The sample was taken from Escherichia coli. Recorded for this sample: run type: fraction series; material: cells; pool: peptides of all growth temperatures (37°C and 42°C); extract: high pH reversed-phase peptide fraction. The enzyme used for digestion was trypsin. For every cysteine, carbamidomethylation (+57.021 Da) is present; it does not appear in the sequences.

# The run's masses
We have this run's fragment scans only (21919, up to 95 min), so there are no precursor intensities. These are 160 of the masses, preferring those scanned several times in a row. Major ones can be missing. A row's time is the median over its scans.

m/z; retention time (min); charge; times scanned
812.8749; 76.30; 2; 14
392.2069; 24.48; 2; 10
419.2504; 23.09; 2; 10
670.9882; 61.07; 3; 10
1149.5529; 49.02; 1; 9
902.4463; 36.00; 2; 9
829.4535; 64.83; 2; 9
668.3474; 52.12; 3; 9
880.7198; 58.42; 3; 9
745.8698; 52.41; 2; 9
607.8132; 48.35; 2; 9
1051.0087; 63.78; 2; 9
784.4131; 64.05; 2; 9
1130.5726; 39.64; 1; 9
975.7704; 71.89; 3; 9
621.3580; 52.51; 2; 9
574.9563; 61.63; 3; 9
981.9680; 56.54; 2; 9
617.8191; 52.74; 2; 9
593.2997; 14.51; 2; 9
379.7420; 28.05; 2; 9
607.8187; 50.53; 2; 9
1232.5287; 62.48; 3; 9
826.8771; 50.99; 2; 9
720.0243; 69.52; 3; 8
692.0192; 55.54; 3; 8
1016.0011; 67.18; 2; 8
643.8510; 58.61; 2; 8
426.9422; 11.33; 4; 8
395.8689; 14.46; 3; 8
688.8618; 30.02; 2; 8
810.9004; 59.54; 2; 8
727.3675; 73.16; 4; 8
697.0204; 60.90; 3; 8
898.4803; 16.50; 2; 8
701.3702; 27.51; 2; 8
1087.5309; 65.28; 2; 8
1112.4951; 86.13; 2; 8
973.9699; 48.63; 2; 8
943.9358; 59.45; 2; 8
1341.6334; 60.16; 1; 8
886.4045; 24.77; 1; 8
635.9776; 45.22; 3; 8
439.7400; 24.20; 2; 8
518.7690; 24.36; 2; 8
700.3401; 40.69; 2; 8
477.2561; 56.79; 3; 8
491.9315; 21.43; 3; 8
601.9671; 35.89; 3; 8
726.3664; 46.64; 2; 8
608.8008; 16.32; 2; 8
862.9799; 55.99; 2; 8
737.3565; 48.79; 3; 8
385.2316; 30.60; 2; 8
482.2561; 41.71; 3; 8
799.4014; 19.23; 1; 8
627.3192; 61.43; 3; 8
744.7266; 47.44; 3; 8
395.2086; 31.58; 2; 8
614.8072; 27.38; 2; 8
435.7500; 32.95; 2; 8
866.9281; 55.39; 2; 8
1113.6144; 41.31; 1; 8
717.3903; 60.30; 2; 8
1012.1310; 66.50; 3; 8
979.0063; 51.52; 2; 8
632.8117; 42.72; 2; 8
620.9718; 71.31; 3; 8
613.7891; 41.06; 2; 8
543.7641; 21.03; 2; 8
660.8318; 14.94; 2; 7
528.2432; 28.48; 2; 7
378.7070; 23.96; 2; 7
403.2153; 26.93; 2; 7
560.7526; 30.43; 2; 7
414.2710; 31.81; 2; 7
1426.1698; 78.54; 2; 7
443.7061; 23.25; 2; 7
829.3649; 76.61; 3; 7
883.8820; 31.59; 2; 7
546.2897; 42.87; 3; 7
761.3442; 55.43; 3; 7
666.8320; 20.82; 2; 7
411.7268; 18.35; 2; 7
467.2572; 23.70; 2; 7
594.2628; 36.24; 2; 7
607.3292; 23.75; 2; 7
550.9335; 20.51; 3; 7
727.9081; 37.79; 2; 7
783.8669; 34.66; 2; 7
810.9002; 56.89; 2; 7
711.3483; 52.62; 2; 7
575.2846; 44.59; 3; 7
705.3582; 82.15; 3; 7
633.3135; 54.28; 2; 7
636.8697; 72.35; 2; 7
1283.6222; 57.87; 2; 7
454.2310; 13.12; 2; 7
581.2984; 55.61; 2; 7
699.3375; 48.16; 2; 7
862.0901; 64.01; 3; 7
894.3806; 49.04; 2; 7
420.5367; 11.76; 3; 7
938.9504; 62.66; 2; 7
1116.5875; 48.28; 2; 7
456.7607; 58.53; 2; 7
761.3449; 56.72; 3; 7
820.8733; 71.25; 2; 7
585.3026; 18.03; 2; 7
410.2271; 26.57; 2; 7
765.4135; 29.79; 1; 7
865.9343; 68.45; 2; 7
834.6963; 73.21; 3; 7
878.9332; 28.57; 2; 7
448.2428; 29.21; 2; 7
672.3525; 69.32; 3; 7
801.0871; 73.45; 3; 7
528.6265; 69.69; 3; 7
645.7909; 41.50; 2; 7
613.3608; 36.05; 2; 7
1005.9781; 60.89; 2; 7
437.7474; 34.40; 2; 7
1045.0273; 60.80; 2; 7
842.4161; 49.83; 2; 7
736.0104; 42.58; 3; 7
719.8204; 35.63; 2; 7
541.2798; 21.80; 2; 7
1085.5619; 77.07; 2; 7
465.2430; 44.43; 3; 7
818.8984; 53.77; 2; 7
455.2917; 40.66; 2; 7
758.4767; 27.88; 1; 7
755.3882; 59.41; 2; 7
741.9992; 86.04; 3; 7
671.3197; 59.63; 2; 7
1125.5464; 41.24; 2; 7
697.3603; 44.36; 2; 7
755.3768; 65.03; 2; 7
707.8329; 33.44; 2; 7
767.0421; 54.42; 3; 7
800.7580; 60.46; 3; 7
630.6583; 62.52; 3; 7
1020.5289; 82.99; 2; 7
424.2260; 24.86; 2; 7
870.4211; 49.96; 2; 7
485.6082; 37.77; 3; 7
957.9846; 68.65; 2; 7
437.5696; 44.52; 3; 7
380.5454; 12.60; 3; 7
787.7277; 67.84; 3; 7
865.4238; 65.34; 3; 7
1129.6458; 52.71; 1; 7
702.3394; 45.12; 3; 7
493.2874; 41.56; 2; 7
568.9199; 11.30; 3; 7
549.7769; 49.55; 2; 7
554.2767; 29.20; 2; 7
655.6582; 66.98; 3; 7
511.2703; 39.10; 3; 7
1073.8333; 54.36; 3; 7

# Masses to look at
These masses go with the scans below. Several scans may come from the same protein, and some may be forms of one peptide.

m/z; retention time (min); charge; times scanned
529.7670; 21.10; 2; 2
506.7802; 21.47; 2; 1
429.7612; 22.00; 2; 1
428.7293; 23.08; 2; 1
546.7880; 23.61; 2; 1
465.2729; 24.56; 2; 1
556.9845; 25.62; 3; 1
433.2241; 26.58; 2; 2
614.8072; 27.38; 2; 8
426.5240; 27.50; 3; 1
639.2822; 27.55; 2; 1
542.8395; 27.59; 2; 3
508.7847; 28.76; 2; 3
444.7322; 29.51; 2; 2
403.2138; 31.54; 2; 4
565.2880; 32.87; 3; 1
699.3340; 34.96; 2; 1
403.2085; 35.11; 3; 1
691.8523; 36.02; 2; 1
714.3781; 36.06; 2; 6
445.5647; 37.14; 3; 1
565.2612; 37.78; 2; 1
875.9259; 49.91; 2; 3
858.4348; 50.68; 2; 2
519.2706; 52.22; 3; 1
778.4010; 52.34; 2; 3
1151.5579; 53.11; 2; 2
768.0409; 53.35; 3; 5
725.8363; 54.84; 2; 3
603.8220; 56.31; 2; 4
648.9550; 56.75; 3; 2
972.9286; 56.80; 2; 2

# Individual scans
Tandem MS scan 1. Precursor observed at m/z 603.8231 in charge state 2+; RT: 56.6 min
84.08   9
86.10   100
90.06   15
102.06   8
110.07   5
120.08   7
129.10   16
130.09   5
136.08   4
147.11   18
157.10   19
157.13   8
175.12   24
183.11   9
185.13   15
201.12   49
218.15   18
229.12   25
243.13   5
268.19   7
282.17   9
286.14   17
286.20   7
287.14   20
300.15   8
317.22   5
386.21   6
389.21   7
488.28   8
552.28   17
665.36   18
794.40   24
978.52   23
Candidate peptides:
#1 EVALELYVDR, confident
Protein: Aminopeptidase N (pepN, P04825)
Fragment assignments: 175.12 y1, 389.21 y3, 552.28 y4, 665.36 y5, 794.40 y6, 978.52 y8, 229.12 b2, 300.15 b3, 102.06 a1, 201.12 a2, 157.13 AL-CO internal, 185.13 AL internal, 243.13 LE internal, 86.10 Imm-L/I, 136.08 Imm-Y

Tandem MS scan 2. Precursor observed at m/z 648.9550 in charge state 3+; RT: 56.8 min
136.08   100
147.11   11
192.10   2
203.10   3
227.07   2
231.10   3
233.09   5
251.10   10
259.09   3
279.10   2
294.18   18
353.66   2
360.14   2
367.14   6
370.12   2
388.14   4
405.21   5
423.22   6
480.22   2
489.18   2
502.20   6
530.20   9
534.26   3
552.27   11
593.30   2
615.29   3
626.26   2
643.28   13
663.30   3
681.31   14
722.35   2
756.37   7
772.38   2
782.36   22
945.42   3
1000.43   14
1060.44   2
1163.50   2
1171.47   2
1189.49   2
Candidate peptides:
#1 YDNHLLEDYTEEEFK, confident
Protein: Ribonucleoside-diphosphate reductase 1 subunit alpha (nrdA, P00452)
Fragment assignments: 147.11 y1, 294.18 y2, 423.22 y3, 552.27 y4, 681.31 y5, 782.36 y6, 945.42 y7, 1060.44 y8, 1189.49 y9, 279.10 b2, 530.20 b4, 643.28 b5, 756.37 b6, 1000.43 b8, 1163.50 b9, 405.21 y3-H2O, 534.26 y4-H2O, 663.30 y5-H2O, 1171.47 y9-H2O, 626.26 b5-NH3, 251.10 a2, 502.20 a4, 615.29 a5, 203.10 TE-CO internal, 231.10 TE internal, 259.09 EE internal, 360.14 TEE internal, 367.14 DNH internal, 480.22 DNHL internal, 489.18 TEEE internal, 136.08 Imm-Y

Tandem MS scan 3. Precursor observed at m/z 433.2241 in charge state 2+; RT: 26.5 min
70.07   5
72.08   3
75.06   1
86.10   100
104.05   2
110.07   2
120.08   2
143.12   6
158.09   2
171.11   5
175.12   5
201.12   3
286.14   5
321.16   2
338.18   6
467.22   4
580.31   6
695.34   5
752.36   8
Candidate peptides:
#1 LGDIEYR, confident
Protein: Autonomous glycyl radical cofactor (grcA, P68067)
Fragment assignments: 175.12 y1, 338.18 y2, 467.22 y3, 580.31 y4, 695.34 y5, 752.36 y6, 171.11 b2, 286.14 b3, 158.09 y1-NH3, 321.16 y2-NH3, 143.12 a2, 86.10 Imm-L/I

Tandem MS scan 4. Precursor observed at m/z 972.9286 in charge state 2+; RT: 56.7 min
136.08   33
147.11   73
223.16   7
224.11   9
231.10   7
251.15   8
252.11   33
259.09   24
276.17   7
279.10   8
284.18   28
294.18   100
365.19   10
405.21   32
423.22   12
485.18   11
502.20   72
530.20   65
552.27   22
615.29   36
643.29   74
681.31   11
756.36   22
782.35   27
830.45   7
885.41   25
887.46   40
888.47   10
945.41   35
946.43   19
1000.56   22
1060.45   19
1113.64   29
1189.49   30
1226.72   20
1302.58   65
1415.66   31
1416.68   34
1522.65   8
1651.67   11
The same neutral mass as scan 2, at another charge and at about the same time. Shared peaks include that scan's y2, y3, y4, y5, y6, y7, y8 and y9.
Candidate peptides:
#1 YDNHLLEDYTEEEFK, confident
Protein: Ribonucleoside-diphosphate reductase 1 subunit alpha (nrdA, P00452)
Fragment assignments: 147.11 y1, 294.18 y2, 423.22 y3, 552.27 y4, 681.31 y5, 782.35 y6, 945.41 y7, 1060.45 y8, 1189.49 y9, 1302.58 y10, 1415.66 y11, 279.10 b2, 530.20 b4, 643.29 b5, 756.36 b6, 885.41 b7, 1522.65 b12, 1651.67 b13, 276.17 y2-H2O, 405.21 y3-H2O, 502.20 a4, 615.29 a5, 223.16 HL-CO internal, 224.11 NH-CO internal, 231.10 TE internal, 251.15 HL internal, 252.11 NH internal, 259.09 EE internal, 365.19 NHL internal, 136.08 Imm-Y

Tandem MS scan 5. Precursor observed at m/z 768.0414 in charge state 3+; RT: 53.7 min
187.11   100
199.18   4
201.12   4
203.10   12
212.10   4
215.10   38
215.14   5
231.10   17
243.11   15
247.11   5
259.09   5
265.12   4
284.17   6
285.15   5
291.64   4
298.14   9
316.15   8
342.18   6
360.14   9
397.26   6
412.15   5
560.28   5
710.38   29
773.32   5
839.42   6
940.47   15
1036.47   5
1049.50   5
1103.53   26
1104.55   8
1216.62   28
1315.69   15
Candidate peptides:
#1 DVTEEEGNIVIYTEPTDLHK, confident
Protein: Probable transcriptional regulatory protein YeeN (yeeN, Q8X8V5)
Fragment assignments: 284.17 y2, 397.26 y3, 710.38 y6, 839.42 y7, 940.47 y8, 1103.53 y9, 1216.62 y10, 1315.69 y11, 215.10 b2, 316.15 b3, 298.14 b3-H2O, 187.11 a2, 201.12 VT internal, 203.10 TE-CO internal, 231.10 TE internal, 247.11 YT-H2O internal, 259.09 EE internal, 265.12 YT internal, 285.15 GNI internal

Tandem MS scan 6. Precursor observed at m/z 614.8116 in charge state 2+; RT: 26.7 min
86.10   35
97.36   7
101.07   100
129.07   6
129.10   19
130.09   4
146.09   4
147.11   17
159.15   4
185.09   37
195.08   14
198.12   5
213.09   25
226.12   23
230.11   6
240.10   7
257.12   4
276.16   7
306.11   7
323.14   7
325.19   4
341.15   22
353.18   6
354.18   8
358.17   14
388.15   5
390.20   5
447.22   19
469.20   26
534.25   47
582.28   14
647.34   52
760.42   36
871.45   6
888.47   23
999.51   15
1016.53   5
Candidate peptides:
#1 DPQQIISGNEK, confident
Protein: Glycine--tRNA ligase beta subunit (glyS, P00961)
Fragment assignments: 147.11 y1, 276.16 y2, 390.20 y3, 447.22 y4, 534.25 y5, 647.34 y6, 760.42 y7, 888.47 y8, 1016.53 y9, 213.09 b2, 341.15 b3, 469.20 b4, 582.28 b5, 129.10 y1-H2O, 130.09 y1-NH3, 871.45 y8-NH3, 999.51 y9-NH3, 195.08 b2-H2O, 323.14 b3-H2O, 185.09 a2, 198.12 PQ-CO internal, 226.12 PQ internal, 257.12 QQ internal, 354.18 PQQ internal, 388.15 SGNE internal, 86.10 Imm-L/I, 101.07 Imm-Q

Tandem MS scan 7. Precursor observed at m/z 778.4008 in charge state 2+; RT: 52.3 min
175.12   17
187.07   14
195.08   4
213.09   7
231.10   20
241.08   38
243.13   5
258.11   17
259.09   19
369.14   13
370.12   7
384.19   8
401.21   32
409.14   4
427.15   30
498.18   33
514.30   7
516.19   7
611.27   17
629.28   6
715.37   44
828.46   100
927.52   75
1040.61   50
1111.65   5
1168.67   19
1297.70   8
Candidate peptides:
#1 EEEGALVISNLPER, confident
Protein: Aminopeptidase N (pepN, P04825)
Fragment assignments: 175.12 y1, 401.21 y3, 514.30 y4, 715.37 y6, 828.46 y7, 927.52 y8, 1040.61 y9, 1111.65 y10, 1168.67 y11, 1297.70 y12, 259.09 b2, 516.19 b5, 629.28 b6, 384.19 y3-NH3, 241.08 b2-H2O, 370.12 b3-H2O, 427.15 b4-H2O, 498.18 b5-H2O, 611.27 b6-H2O, 231.10 a2, 187.07 EG internal, 258.11 EGA internal

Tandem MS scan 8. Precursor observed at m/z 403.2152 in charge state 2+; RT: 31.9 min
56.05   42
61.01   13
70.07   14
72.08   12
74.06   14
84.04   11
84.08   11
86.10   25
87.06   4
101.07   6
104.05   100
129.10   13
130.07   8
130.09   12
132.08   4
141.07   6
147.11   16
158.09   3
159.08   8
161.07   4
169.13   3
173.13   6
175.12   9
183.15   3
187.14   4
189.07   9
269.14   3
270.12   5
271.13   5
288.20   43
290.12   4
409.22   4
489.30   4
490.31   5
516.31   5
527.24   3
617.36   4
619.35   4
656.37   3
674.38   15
Candidate peptides:
#1 MGTIDLR, confident
Protein: Medium/long-chain acyl-CoA thioesterase YigI (yigI, P0ADP2)
Fragment assignments: 175.12 y1, 288.20 y2, 516.31 y4, 617.36 y5, 674.38 y6, 189.07 b2, 290.12 b3, 158.09 y1-NH3, 656.37 y6-H2O, 161.07 a2, 141.07 GT-H2O internal, 159.08 GT internal, 74.06 Imm-T, 86.10 Imm-L/I, 104.05 Imm-M

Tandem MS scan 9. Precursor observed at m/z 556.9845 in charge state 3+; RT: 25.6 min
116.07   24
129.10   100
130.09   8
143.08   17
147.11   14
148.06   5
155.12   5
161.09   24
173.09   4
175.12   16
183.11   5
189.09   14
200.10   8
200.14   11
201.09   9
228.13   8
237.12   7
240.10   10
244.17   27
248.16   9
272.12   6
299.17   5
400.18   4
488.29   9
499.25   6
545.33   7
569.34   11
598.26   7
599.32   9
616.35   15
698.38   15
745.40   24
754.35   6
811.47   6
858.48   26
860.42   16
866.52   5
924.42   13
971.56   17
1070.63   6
Candidate peptides:
#1 AKAEAQVIIEQANKR, confident
Protein: ATP synthase subunit b (atpF, P0ABA2)
Fragment assignments: 175.12 y1, 488.29 y4, 616.35 y5, 745.40 y6, 858.48 y7, 971.56 y8, 1070.63 y9, 200.14 b2, 698.38 b7, 811.47 b8, 183.11 b2-NH3, 272.12 AEA internal, 299.17 AQV internal

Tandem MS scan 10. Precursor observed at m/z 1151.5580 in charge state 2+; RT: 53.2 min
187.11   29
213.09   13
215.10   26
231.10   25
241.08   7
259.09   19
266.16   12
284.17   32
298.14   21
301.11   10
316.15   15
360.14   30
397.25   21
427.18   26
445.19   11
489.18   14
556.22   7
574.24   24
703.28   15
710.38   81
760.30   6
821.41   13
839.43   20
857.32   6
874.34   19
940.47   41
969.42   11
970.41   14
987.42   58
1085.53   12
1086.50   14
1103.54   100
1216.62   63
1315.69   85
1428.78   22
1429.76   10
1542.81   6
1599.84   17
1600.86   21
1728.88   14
The same neutral mass as scan 5, at another charge. Recurring here: scan 5's y2, y3, y6, y7, y8, y9, y10 and y11.
Candidate peptides:
#1 DVTEEEGNIVIYTEPTDLHK, confident
Protein: Probable transcriptional regulatory protein YeeN (yeeN, Q8X8V5)
Fragment assignments: 284.17 y2, 397.25 y3, 710.38 y6, 839.43 y7, 940.47 y8, 1103.54 y9, 1216.62 y10, 1315.69 y11, 1428.78 y12, 1542.81 y13, 1599.84 y14, 1728.88 y15, 215.10 b2, 316.15 b3, 445.19 b4, 574.24 b5, 703.28 b6, 760.30 b7, 874.34 b8, 987.42 b9, 1086.50 b10, 266.16 y2-H2O, 821.41 y7-H2O, 1085.53 y9-H2O, 298.14 b3-H2O, 427.18 b4-H2O, 556.22 b5-H2O, 857.32 b8-NH3, 969.42 b9-H2O, 970.41 b9-NH3, 187.11 a2, 213.09 TE-H2O internal, 231.10 TE internal, 241.08 EE-H2O internal, 259.09 EE internal, 301.11 EGN internal, 360.14 TEE internal, 489.18 TEEE internal

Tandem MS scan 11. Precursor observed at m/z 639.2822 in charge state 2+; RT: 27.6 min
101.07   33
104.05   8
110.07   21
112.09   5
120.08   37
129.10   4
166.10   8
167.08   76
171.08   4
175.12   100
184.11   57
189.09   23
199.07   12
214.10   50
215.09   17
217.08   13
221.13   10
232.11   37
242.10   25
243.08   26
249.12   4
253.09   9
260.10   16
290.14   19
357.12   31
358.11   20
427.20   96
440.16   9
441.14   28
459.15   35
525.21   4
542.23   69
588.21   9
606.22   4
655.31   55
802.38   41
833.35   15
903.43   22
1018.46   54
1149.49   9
Candidate peptides:
#1 QMDTFIDHDR, confident
Protein: Ribonucleoside-diphosphate reductase 1 subunit alpha (nrdA, P00452)
Fragment assignments: 175.12 y1, 290.14 y2, 427.20 y3, 542.23 y4, 655.31 y5, 802.38 y6, 903.43 y7, 1018.46 y8, 1149.49 y9, 260.10 b2, 525.21 y4-NH3, 242.10 b2-H2O, 243.08 b2-NH3, 357.12 b3-H2O, 358.11 b3-NH3, 459.15 b4-NH3, 606.22 b5-NH3, 833.35 b7-H2O, 101.07 a1, 232.11 a2, 189.09 DT-CO internal, 199.07 DT-H2O internal, 217.08 DT internal, 221.13 TF-CO internal, 249.12 TF internal, 253.09 DH internal, 104.05 Imm-M, 110.07 Imm-H, 112.09 Imm-R-NH3, 120.08 Imm-F

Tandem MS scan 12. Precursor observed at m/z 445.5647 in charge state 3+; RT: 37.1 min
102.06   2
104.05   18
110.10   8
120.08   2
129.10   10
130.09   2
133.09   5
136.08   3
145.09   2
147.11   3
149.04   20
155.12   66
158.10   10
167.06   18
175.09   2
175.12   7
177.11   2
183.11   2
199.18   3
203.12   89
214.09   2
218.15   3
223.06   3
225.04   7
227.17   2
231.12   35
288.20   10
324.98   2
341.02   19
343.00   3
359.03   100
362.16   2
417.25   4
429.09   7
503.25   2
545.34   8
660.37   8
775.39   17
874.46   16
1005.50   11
Candidate peptides:
#1 VMVMVDDKELR, confident
Protein: Glycine--tRNA ligase beta subunit (glyS, P00961)
Fragment assignments: 175.12 y1, 288.20 y2, 417.25 y3, 545.34 y4, 660.37 y5, 775.39 y6, 874.46 y7, 1005.50 y8, 503.25 y8(2+), 231.12 b2, 203.12 a2, 362.16 MVM internal, 102.06 Imm-E, 104.05 Imm-M

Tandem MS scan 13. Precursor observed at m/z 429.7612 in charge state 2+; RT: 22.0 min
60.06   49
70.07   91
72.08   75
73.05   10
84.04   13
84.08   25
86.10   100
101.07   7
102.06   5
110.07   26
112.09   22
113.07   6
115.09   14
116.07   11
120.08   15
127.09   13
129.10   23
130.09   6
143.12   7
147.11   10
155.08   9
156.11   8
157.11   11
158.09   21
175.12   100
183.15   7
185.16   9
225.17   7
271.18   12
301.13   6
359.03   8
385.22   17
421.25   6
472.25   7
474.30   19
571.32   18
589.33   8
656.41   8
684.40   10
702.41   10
Candidate peptides:
#1 RLDSVLR, confident
Protein: Membrane-bound lytic murein transglycosylase B (mltB, P41052)
Fragment assignments: 175.12 y1, 474.30 y4, 589.33 y5, 702.41 y6, 385.22 b3, 472.25 b4, 571.32 b5, 684.40 b6, 157.11 y1-H2O, 158.09 y1-NH3, 271.18 y2-NH3, 656.41 a6, 421.25 p-NH3(2+), 72.08 Imm-V, 86.10 Imm-L/I, 112.09 Imm-R-NH3

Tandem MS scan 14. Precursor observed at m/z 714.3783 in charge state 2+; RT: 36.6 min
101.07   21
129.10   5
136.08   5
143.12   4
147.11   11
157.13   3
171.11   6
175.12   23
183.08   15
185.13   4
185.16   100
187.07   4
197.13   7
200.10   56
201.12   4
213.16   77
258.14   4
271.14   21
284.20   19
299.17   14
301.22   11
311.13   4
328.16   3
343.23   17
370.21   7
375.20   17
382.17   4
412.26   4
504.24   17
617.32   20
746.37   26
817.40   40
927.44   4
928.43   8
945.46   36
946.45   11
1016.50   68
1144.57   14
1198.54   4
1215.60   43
Candidate peptides:
#1 IVAQAQAEIEAER, confident
Protein: ATP synthase subunit b (atpF, P0ABA2)
Fragment assignments: 175.12 y1, 375.20 y3, 504.24 y4, 617.32 y5, 746.37 y6, 817.40 y7, 945.46 y8, 1016.50 y9, 1144.57 y10, 1215.60 y11, 213.16 b2, 284.20 b3, 412.26 b4, 927.44 y8-H2O, 928.43 y8-NH3, 185.16 a2, 143.12 VA-CO internal, 171.11 VA internal, 200.10 AQ internal, 271.14 AQA internal, 299.17 VAQ internal, 328.16 QAQ internal, 370.21 VAQA internal, 101.07 Imm-Q

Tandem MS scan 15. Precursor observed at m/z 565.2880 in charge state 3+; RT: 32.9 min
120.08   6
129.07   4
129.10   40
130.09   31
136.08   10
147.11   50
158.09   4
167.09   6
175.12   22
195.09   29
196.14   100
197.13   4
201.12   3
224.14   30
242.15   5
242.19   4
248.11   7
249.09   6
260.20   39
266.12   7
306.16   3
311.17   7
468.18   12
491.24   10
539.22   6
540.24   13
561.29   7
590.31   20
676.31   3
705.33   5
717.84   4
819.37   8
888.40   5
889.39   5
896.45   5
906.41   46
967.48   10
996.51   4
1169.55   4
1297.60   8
Candidate peptides:
#1 HGASDAPLRLN[Deamidated]GEDLK, confident
Protein: Aminopeptidase N (pepN, P04825)
Fragment assignments: 147.11 y1, 260.20 y2, 561.29 y5, 676.31 y6, 195.09 b2, 266.12 b3, 468.18 b5, 539.22 b6, 717.84 b14(2+), 129.10 y1-H2O, 130.09 y1-NH3, 242.19 y2-H2O, 248.11 b3-H2O, 167.09 a2

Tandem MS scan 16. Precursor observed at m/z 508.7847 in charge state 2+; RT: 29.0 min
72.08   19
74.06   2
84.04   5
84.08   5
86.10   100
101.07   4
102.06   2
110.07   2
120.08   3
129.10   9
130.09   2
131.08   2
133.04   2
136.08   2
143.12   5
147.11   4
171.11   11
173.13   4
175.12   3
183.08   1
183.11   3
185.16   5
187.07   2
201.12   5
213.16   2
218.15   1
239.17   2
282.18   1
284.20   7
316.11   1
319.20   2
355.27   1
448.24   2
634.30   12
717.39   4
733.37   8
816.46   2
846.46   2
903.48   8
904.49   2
Candidate peptides:
#1 IGLVGEETAK, confident
Protein: Biopolymer transport protein ExbD (exbD, P0ABV4)
Fragment assignments: 147.11 y1, 218.15 y2, 319.20 y3, 448.24 y4, 634.30 y6, 733.37 y7, 846.46 y8, 903.48 y9, 171.11 b2, 284.20 b3, 129.10 y1-H2O, 130.09 y1-NH3, 201.12 y2-NH3, 143.12 a2, 185.16 LV-CO internal, 187.07 GE internal, 213.16 LV internal, 316.11 GEE internal, 72.08 Imm-V, 74.06 Imm-T, 84.04 Imm-E-H2O, 84.08 Imm-K-NH3, 86.10 Imm-L/I, 102.06 Imm-E

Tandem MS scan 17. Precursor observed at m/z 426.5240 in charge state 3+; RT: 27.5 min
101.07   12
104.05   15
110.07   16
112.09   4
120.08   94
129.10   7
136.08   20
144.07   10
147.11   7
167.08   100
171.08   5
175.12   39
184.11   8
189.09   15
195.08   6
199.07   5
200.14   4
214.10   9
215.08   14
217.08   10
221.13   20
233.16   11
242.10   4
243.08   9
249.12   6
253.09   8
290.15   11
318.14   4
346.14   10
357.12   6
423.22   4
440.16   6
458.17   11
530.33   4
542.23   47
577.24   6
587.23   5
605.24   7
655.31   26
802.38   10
The same neutral mass as scan 11, in a different charge state and at about the same time. The peaks in common include scan 11's y1, y2, y4, y5 and y6.
Candidate peptides:
#1 QMDTFIDHDR, confident
Protein: Ribonucleoside-diphosphate reductase 1 subunit alpha (nrdA, P00452)
Fragment assignments: 175.12 y1, 290.15 y2, 542.23 y4, 655.31 y5, 802.38 y6, 242.10 b2-H2O, 243.08 b2-NH3, 357.12 b3-H2O, 458.17 b4-H2O, 605.24 b5-H2O, 101.07 a1, 189.09 DT-CO internal, 199.07 DT-H2O internal, 217.08 DT internal, 221.13 TF-CO internal, 249.12 TF internal, 253.09 DH internal, 104.05 Imm-M, 110.07 Imm-H, 112.09 Imm-R-NH3, 120.08 Imm-F

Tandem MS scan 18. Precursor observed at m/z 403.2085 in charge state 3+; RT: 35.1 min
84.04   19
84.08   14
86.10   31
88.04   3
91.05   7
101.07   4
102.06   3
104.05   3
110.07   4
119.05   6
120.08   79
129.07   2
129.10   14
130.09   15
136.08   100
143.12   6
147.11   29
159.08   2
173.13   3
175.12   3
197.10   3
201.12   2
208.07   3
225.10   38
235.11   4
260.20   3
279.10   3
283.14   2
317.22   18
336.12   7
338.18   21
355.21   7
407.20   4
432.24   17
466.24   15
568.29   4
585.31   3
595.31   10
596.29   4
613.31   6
Candidate peptides:
#1 SHIQFYDGIK, confident
Protein: Ribonucleoside-diphosphate reductase 1 subunit alpha (nrdA, P00452)
Fragment assignments: 147.11 y1, 260.20 y2, 317.22 y3, 432.24 y4, 595.31 y5, 225.10 b2, 338.18 b3, 466.24 b4, 613.31 b5, 129.10 y1-H2O, 130.09 y1-NH3, 596.29 b5-NH3, 197.10 a2, 585.31 a5, 279.10 YD internal, 336.12 YDG internal, 84.04 Imm-Q-NH3, 84.08 Imm-K-NH3, 86.10 Imm-L/I, 88.04 Imm-D, 101.07 Imm-Q, 110.07 Imm-H, 120.08 Imm-F, 136.08 Imm-Y

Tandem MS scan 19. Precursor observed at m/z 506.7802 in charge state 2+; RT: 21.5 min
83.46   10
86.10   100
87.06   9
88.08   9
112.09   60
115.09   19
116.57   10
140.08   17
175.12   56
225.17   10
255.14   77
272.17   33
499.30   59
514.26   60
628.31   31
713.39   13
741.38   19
Candidate peptides:
#1 RLEDNLPR, confident
Protein: Glycine--tRNA ligase beta subunit (glyS, P00961)
Fragment assignments: 175.12 y1, 272.17 y2, 499.30 y4, 514.26 b4, 628.31 b5, 741.38 b6, 255.14 y2-NH3, 713.39 a6, 86.10 Imm-L/I, 87.06 Imm-N, 112.09 Imm-R-NH3

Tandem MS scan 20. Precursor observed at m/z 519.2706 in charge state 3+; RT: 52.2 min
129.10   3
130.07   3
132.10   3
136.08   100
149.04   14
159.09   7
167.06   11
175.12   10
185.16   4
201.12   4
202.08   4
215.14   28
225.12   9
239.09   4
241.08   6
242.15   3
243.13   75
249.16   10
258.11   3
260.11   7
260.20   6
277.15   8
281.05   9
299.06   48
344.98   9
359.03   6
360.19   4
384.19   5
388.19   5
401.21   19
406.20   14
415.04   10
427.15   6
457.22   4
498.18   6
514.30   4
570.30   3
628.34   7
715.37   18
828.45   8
The same neutral mass as scan 7, at another charge and at about the same time. Shared peaks include scan 7's y1, y3, y4, y6 and y7.
Candidate peptides:
#1 EEEGALVISNLPER, fairly confident
Protein: Aminopeptidase N (pepN, P04825)
Fragment assignments: 175.12 y1, 401.21 y3, 514.30 y4, 628.34 y5, 715.37 y6, 828.45 y7, 384.19 y3-NH3, 241.08 b2-H2O, 427.15 b4-H2O, 498.18 b5-H2O

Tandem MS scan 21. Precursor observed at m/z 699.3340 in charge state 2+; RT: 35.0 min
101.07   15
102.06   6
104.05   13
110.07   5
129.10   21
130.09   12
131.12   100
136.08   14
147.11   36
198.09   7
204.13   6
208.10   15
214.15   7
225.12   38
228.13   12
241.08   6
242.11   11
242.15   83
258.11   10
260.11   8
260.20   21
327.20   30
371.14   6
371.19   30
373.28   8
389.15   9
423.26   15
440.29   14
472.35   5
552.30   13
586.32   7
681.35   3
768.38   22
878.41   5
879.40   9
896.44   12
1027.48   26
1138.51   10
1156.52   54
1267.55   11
Candidate peptides:
#1 LQEMQSEEYLK, confident
Protein: Cell division protein ZapE (zapE, P64613)
Fragment assignments: 147.11 y1, 260.20 y2, 423.26 y3, 552.30 y4, 681.35 y5, 768.38 y6, 896.44 y7, 1027.48 y8, 1156.52 y9, 242.15 b2, 371.19 b3, 129.10 y1-H2O, 130.09 y1-NH3, 878.41 y7-H2O, 879.40 y7-NH3, 1138.51 y9-H2O, 1267.55 y10-NH3, 225.12 b2-NH3, 214.15 a2, 258.11 QE internal, 260.11 MQ internal, 371.14 QEM-H2O internal, 389.15 QEM internal, 101.07 Imm-Q, 102.06 Imm-E, 104.05 Imm-M, 136.08 Imm-Y

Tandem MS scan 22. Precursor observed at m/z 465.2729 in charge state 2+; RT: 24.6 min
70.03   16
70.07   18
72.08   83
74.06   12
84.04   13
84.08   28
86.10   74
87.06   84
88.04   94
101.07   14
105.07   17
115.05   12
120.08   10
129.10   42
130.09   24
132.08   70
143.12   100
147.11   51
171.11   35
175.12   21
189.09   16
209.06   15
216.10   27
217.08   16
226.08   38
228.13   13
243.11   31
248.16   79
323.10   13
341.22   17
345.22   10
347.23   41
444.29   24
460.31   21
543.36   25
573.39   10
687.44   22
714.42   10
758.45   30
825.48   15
Candidate peptides:
#1 NQNLLVTK, confident
Protein: Ribonucleoside-diphosphate reductase 1 subunit alpha (nrdA, P00452)
Fragment assignments: 147.11 y1, 248.16 y2, 347.23 y3, 460.31 y4, 573.39 y5, 687.44 y6, 243.11 b2, 129.10 y1-H2O, 130.09 y1-NH3, 226.08 b2-NH3, 87.06 a1, 228.13 NL internal, 341.22 NLL internal, 72.08 Imm-V, 74.06 Imm-T, 84.04 Imm-Q-NH3, 84.08 Imm-K-NH3, 86.10 Imm-L/I, 101.07 Imm-Q

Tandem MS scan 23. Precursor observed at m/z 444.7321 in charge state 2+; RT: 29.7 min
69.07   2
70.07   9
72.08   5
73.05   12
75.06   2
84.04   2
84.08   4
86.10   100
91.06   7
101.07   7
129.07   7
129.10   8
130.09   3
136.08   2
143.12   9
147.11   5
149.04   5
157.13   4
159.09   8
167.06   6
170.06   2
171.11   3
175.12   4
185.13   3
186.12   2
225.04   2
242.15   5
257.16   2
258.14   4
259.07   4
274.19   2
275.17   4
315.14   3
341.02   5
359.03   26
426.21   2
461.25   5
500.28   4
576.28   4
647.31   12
Candidate peptides:
#1 AGIADWQK, confident
Protein: Penicillin-binding protein activator LpoA (lpoA, P45464)
Fragment assignments: 147.11 y1, 275.17 y2, 461.25 y3, 576.28 y4, 647.31 y5, 129.07 b2, 242.15 b3, 129.10 y1-H2O, 130.09 y1-NH3, 257.16 y2-H2O, 258.14 y2-NH3, 101.07 a2, 143.12 GI-CO internal, 157.13 IA-CO internal, 171.11 GI internal, 185.13 IA internal, 315.14 WQ internal, 84.04 Imm-Q-NH3, 84.08 Imm-K-NH3, 86.10 Imm-L/I, 159.09 Imm-W

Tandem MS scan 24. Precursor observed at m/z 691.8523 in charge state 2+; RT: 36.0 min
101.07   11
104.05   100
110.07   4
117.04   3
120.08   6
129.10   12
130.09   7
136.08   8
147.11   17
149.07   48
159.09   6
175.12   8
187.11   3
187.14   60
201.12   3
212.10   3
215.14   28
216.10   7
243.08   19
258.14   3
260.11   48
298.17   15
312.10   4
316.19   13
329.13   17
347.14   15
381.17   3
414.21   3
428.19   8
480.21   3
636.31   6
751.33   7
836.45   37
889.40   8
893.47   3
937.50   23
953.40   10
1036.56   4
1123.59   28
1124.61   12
Candidate peptides:
#1 MQSVTPTSQYLK, fairly confident
Protein: Cell division protein ZapE (zapE, P64613)
Fragment assignments: 147.11 y1, 836.45 y7, 937.50 y8, 1036.56 y9, 1123.59 y10, 260.11 b2, 347.14 b3, 129.10 y1-H2O, 130.09 y1-NH3, 243.08 b2-NH3, 329.13 b3-H2O, 428.19 b4-H2O, 187.11 SV internal, 201.12 VT internal, 216.10 QS internal, 298.17 VTP internal, 101.07 Imm-Q, 104.05 Imm-M, 136.08 Imm-Y

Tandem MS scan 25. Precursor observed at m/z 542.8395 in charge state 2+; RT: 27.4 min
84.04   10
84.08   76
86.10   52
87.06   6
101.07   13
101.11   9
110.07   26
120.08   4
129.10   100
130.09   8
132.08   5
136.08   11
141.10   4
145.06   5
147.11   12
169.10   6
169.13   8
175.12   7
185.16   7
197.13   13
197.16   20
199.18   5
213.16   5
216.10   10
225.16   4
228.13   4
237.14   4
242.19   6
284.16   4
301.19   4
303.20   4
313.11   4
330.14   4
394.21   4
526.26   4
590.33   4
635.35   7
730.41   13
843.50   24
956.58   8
Candidate peptides:
#1 KIIGEQLGVK, confident
Protein: Acyl carrier protein (acpP, P0A6B0)
Fragment assignments: 147.11 y1, 303.20 y3, 730.41 y7, 843.50 y8, 956.58 y9, 242.19 b2, 129.10 y1-H2O, 130.09 y1-NH3, 225.16 b2-NH3, 101.11 a1, 84.04 Imm-E-H2O, 84.08 Imm-K-NH3, 86.10 Imm-L/I, 101.07 Imm-Q

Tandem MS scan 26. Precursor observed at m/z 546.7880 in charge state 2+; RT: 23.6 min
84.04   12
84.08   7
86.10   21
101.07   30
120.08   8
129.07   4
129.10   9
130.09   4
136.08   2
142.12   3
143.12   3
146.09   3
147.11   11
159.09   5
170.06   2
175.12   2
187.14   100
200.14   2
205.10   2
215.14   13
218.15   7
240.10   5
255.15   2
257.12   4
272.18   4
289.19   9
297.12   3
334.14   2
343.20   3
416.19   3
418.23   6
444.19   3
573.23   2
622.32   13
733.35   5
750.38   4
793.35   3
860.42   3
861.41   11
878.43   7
Candidate peptides:
#1 TIQQGFEAAK, confident
Protein: Penicillin-binding protein activator LpoA (lpoA, P45464)
Fragment assignments: 147.11 y1, 218.15 y2, 289.19 y3, 418.23 y4, 622.32 y6, 750.38 y7, 878.43 y8, 215.14 b2, 343.20 b3, 129.10 y1-H2O, 130.09 y1-NH3, 733.35 y7-NH3, 860.42 y8-H2O, 861.41 y8-NH3, 187.14 a2, 205.10 GF internal, 257.12 QQ internal, 334.14 GFE internal, 84.04 Imm-E-H2O, 84.08 Imm-K-NH3, 86.10 Imm-L/I, 101.07 Imm-Q, 120.08 Imm-F

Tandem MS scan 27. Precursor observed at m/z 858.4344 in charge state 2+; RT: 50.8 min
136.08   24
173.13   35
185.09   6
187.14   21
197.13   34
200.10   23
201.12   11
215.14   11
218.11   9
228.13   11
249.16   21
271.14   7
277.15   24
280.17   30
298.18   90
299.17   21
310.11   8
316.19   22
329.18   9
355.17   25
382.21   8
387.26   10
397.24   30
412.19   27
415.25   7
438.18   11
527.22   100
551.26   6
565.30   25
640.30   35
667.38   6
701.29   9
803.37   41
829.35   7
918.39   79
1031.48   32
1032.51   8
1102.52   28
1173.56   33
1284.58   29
Candidate peptides:
#1 ITTVQAAIDYIN[Deamidated]GHQA, confident
Protein: Acyl carrier protein (acpP, P0A6B0)
Fragment assignments: 218.11 y2, 355.17 y3, 412.19 y4, 527.22 y5, 640.30 y6, 803.37 y7, 918.39 y8, 1031.48 y9, 1102.52 y10, 1173.56 y11, 215.14 b2, 316.19 b3, 415.25 b4, 200.10 y2-H2O, 1284.58 y12-NH3, 197.13 b2-H2O, 298.18 b3-H2O, 397.24 b4-H2O, 667.38 b7-H2O, 187.14 a2, 387.26 a4, 173.13 TV-CO internal, 201.12 TV internal, 228.13 VQ internal, 249.16 YI-CO internal, 271.14 QAA internal, 277.15 YI internal, 299.17 VQA internal, 310.11 N[Deamidated]GH internal, 329.18 TVQ internal, 438.18 N[Deamidated]GHQ internal, 136.08 Imm-Y

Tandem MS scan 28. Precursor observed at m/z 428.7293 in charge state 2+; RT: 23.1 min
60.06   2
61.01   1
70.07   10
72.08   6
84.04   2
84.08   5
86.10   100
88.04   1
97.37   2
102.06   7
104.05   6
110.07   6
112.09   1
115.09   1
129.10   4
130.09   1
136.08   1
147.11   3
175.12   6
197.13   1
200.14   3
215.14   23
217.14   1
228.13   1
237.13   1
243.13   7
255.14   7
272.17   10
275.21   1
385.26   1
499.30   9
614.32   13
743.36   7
Compared with scan 19, the neutral mass is about 156.10 Da lighter. The peaks in common include scan 19's y1, y2 and y4.
Candidate peptides:
#1 LEDNLPR, confident
Protein: Glycine--tRNA ligase beta subunit (glyS, P00961)
Fragment assignments: 175.12 y1, 272.17 y2, 385.26 y3, 499.30 y4, 614.32 y5, 743.36 y6, 243.13 b2, 255.14 y2-NH3, 215.14 a2, 200.14 NL-CO internal, 228.13 NL internal, 70.07 Imm-P, 84.04 Imm-E-H2O, 86.10 Imm-L/I, 88.04 Imm-D, 102.06 Imm-E, 112.09 Imm-R-NH3

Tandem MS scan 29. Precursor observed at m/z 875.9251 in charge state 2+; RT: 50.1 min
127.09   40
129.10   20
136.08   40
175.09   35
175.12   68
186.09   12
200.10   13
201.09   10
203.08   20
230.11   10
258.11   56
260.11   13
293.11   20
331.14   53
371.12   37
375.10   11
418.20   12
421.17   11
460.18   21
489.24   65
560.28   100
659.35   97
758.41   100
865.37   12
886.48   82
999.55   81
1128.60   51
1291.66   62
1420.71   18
Candidate peptides:
#1 AMQEYELQVVAAQDR, confident
Protein: Pyridoxal kinase PdxY (pdxY, Q8X649)
Fragment assignments: 175.12 y1, 418.20 y3, 489.24 y4, 560.28 y5, 659.35 y6, 758.41 y7, 886.48 y8, 999.55 y9, 1128.60 y10, 1291.66 y11, 1420.71 y12, 203.08 b2, 331.14 b3, 460.18 b4, 865.37 b7, 175.09 a2, 200.10 AQ internal, 230.11 QE-CO internal, 258.11 QE internal, 260.11 MQ internal, 293.11 EY internal, 421.17 QEY internal, 136.08 Imm-Y

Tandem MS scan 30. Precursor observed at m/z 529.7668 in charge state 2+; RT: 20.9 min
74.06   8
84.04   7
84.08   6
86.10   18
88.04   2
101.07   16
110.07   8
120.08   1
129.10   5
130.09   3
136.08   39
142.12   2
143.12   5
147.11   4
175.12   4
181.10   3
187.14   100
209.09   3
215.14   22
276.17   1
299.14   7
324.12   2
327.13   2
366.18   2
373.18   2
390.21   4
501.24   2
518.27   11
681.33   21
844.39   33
Candidate peptides:
#1 TLYYQNTR, confident
Protein: Ribonucleoside-diphosphate reductase 1 subunit alpha (nrdA, P00452)
Fragment assignments: 175.12 y1, 276.17 y2, 390.21 y3, 518.27 y4, 681.33 y5, 844.39 y6, 215.14 b2, 373.18 y3-NH3, 501.24 y4-NH3, 74.06 a1, 187.14 a2, 299.14 YY-CO internal, 327.13 YY internal, 84.04 Imm-Q-NH3, 86.10 Imm-L/I, 101.07 Imm-Q, 136.08 Imm-Y

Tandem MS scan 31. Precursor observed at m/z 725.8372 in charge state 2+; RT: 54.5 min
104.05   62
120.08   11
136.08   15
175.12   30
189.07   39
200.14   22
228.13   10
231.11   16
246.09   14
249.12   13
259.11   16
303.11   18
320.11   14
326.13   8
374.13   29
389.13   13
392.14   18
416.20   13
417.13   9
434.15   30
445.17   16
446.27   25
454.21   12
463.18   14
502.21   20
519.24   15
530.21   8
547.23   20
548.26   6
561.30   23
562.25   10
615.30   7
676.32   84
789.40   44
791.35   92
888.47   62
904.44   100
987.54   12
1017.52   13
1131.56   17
Candidate peptides: unidentified

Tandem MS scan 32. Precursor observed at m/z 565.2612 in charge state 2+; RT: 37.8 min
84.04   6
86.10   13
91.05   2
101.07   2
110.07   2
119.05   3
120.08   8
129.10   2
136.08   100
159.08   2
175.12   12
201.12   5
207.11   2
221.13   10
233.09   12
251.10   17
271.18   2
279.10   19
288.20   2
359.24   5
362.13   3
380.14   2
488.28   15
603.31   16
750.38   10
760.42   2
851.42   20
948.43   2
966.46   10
Candidate peptides:
#1 YDTFDEAIR, confident
Protein: N-succinylglutamate 5-semialdehyde dehydrogenase (astD, P76217)
Fragment assignments: 175.12 y1, 288.20 y2, 359.24 y3, 488.28 y4, 603.31 y5, 750.38 y6, 851.42 y7, 966.46 y8, 279.10 b2, 380.14 b3, 271.18 y2-NH3, 948.43 y8-H2O, 362.13 b3-H2O, 251.10 a2, 84.04 Imm-E-H2O, 86.10 Imm-L/I, 120.08 Imm-F, 136.08 Imm-Y

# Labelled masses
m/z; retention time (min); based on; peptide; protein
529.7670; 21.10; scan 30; TLYYQNTR; nrdA
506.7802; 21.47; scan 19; RLEDNLPR; glyS
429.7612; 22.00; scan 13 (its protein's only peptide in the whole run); RLDSVLR; mltB (rests on one peptide)
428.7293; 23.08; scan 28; LEDNLPR; glyS
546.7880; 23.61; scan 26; TIQQGFEAAK; lpoA
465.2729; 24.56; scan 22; NQNLLVTK; nrdA
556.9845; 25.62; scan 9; AKAEAQVIIEQANKR; atpF
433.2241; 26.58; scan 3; LGDIEYR; grcA
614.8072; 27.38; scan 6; DPQQIISGNEK; glyS
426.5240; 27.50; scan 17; QMDTFIDHDR; nrdA
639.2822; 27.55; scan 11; QMDTFIDHDR; nrdA
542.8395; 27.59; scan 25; KIIGEQLGVK; acpP
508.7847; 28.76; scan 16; IGLVGEETAK; exbD
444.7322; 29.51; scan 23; AGIADWQK; lpoA
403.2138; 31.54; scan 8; MGTIDLR; yigI
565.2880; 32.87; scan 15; HGASDAPLRLN[Deamidated]GEDLK; pepN
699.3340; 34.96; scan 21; LQEMQSEEYLK; zapE
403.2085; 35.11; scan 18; SHIQFYDGIK; nrdA
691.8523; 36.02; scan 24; MQSVTPTSQYLK; zapE
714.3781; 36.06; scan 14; IVAQAQAEIEAER; atpF
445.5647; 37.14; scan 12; VMVMVDDKELR; glyS
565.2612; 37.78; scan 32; YDTFDEAIR; astD
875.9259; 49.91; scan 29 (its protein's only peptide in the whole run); AMQEYELQVVAAQDR; pdxY (rests on one peptide)
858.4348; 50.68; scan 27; ITTVQAAIDYIN[Deamidated]GHQA; acpP
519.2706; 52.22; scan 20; EEEGALVISNLPER; pepN
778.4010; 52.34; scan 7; EEEGALVISNLPER; pepN
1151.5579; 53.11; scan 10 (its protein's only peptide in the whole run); DVTEEEGNIVIYTEPTDLHK; yeeN (rests on one peptide)
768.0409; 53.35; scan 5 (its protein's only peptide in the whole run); DVTEEEGNIVIYTEPTDLHK; yeeN (rests on one peptide)
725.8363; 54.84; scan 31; unknown; -
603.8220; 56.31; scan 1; EVALELYVDR; pepN
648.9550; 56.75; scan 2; YDNHLLEDYTEEEFK; nrdA
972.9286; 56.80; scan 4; YDNHLLEDYTEEEFK; nrdA

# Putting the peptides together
- Scans 1, 7, 15 and 20: 3 peptides of Aminopeptidase N (pepN, P04825). These scans cover residues 45-60, 76-89 and 208-217 of its 870 residues.
- Scans 2, 4, 11, 17, 18, 22 and 30: 5 peptides of Ribonucleoside-diphosphate reductase 1 subunit alpha (nrdA, P00452). These scans cover residues 2-9, 45-54, 115-139 and 728-735 of its 761 residues.
- Scans 6, 12, 19 and 28: 4 peptides of Glycine--tRNA ligase beta subunit (glyS, P00961). These scans cover residues 311-321, 341-348 and 655-665 of its 689 residues.
- Scans 9 and 14: 2 peptides of ATP synthase subunit b (atpF, P0ABA2). These scans cover residues 68-82 and 101-113 of its 156 residues.
- Scans 21 and 24: 2 peptides of Cell division protein ZapE (zapE, P64613). These scans cover residues 1-12 and 359-369 of its 375 residues.
- Scans 23 and 26: 2 peptides of Penicillin-binding protein activator LpoA (lpoA, P45464). These scans cover residues 223-230 and 275-284 of its 678 residues.
- Scans 25 and 27: 2 peptides of Acyl carrier protein (acpP, P0A6B0). These scans cover residues 10-19 and 63-78 of its 78 residues.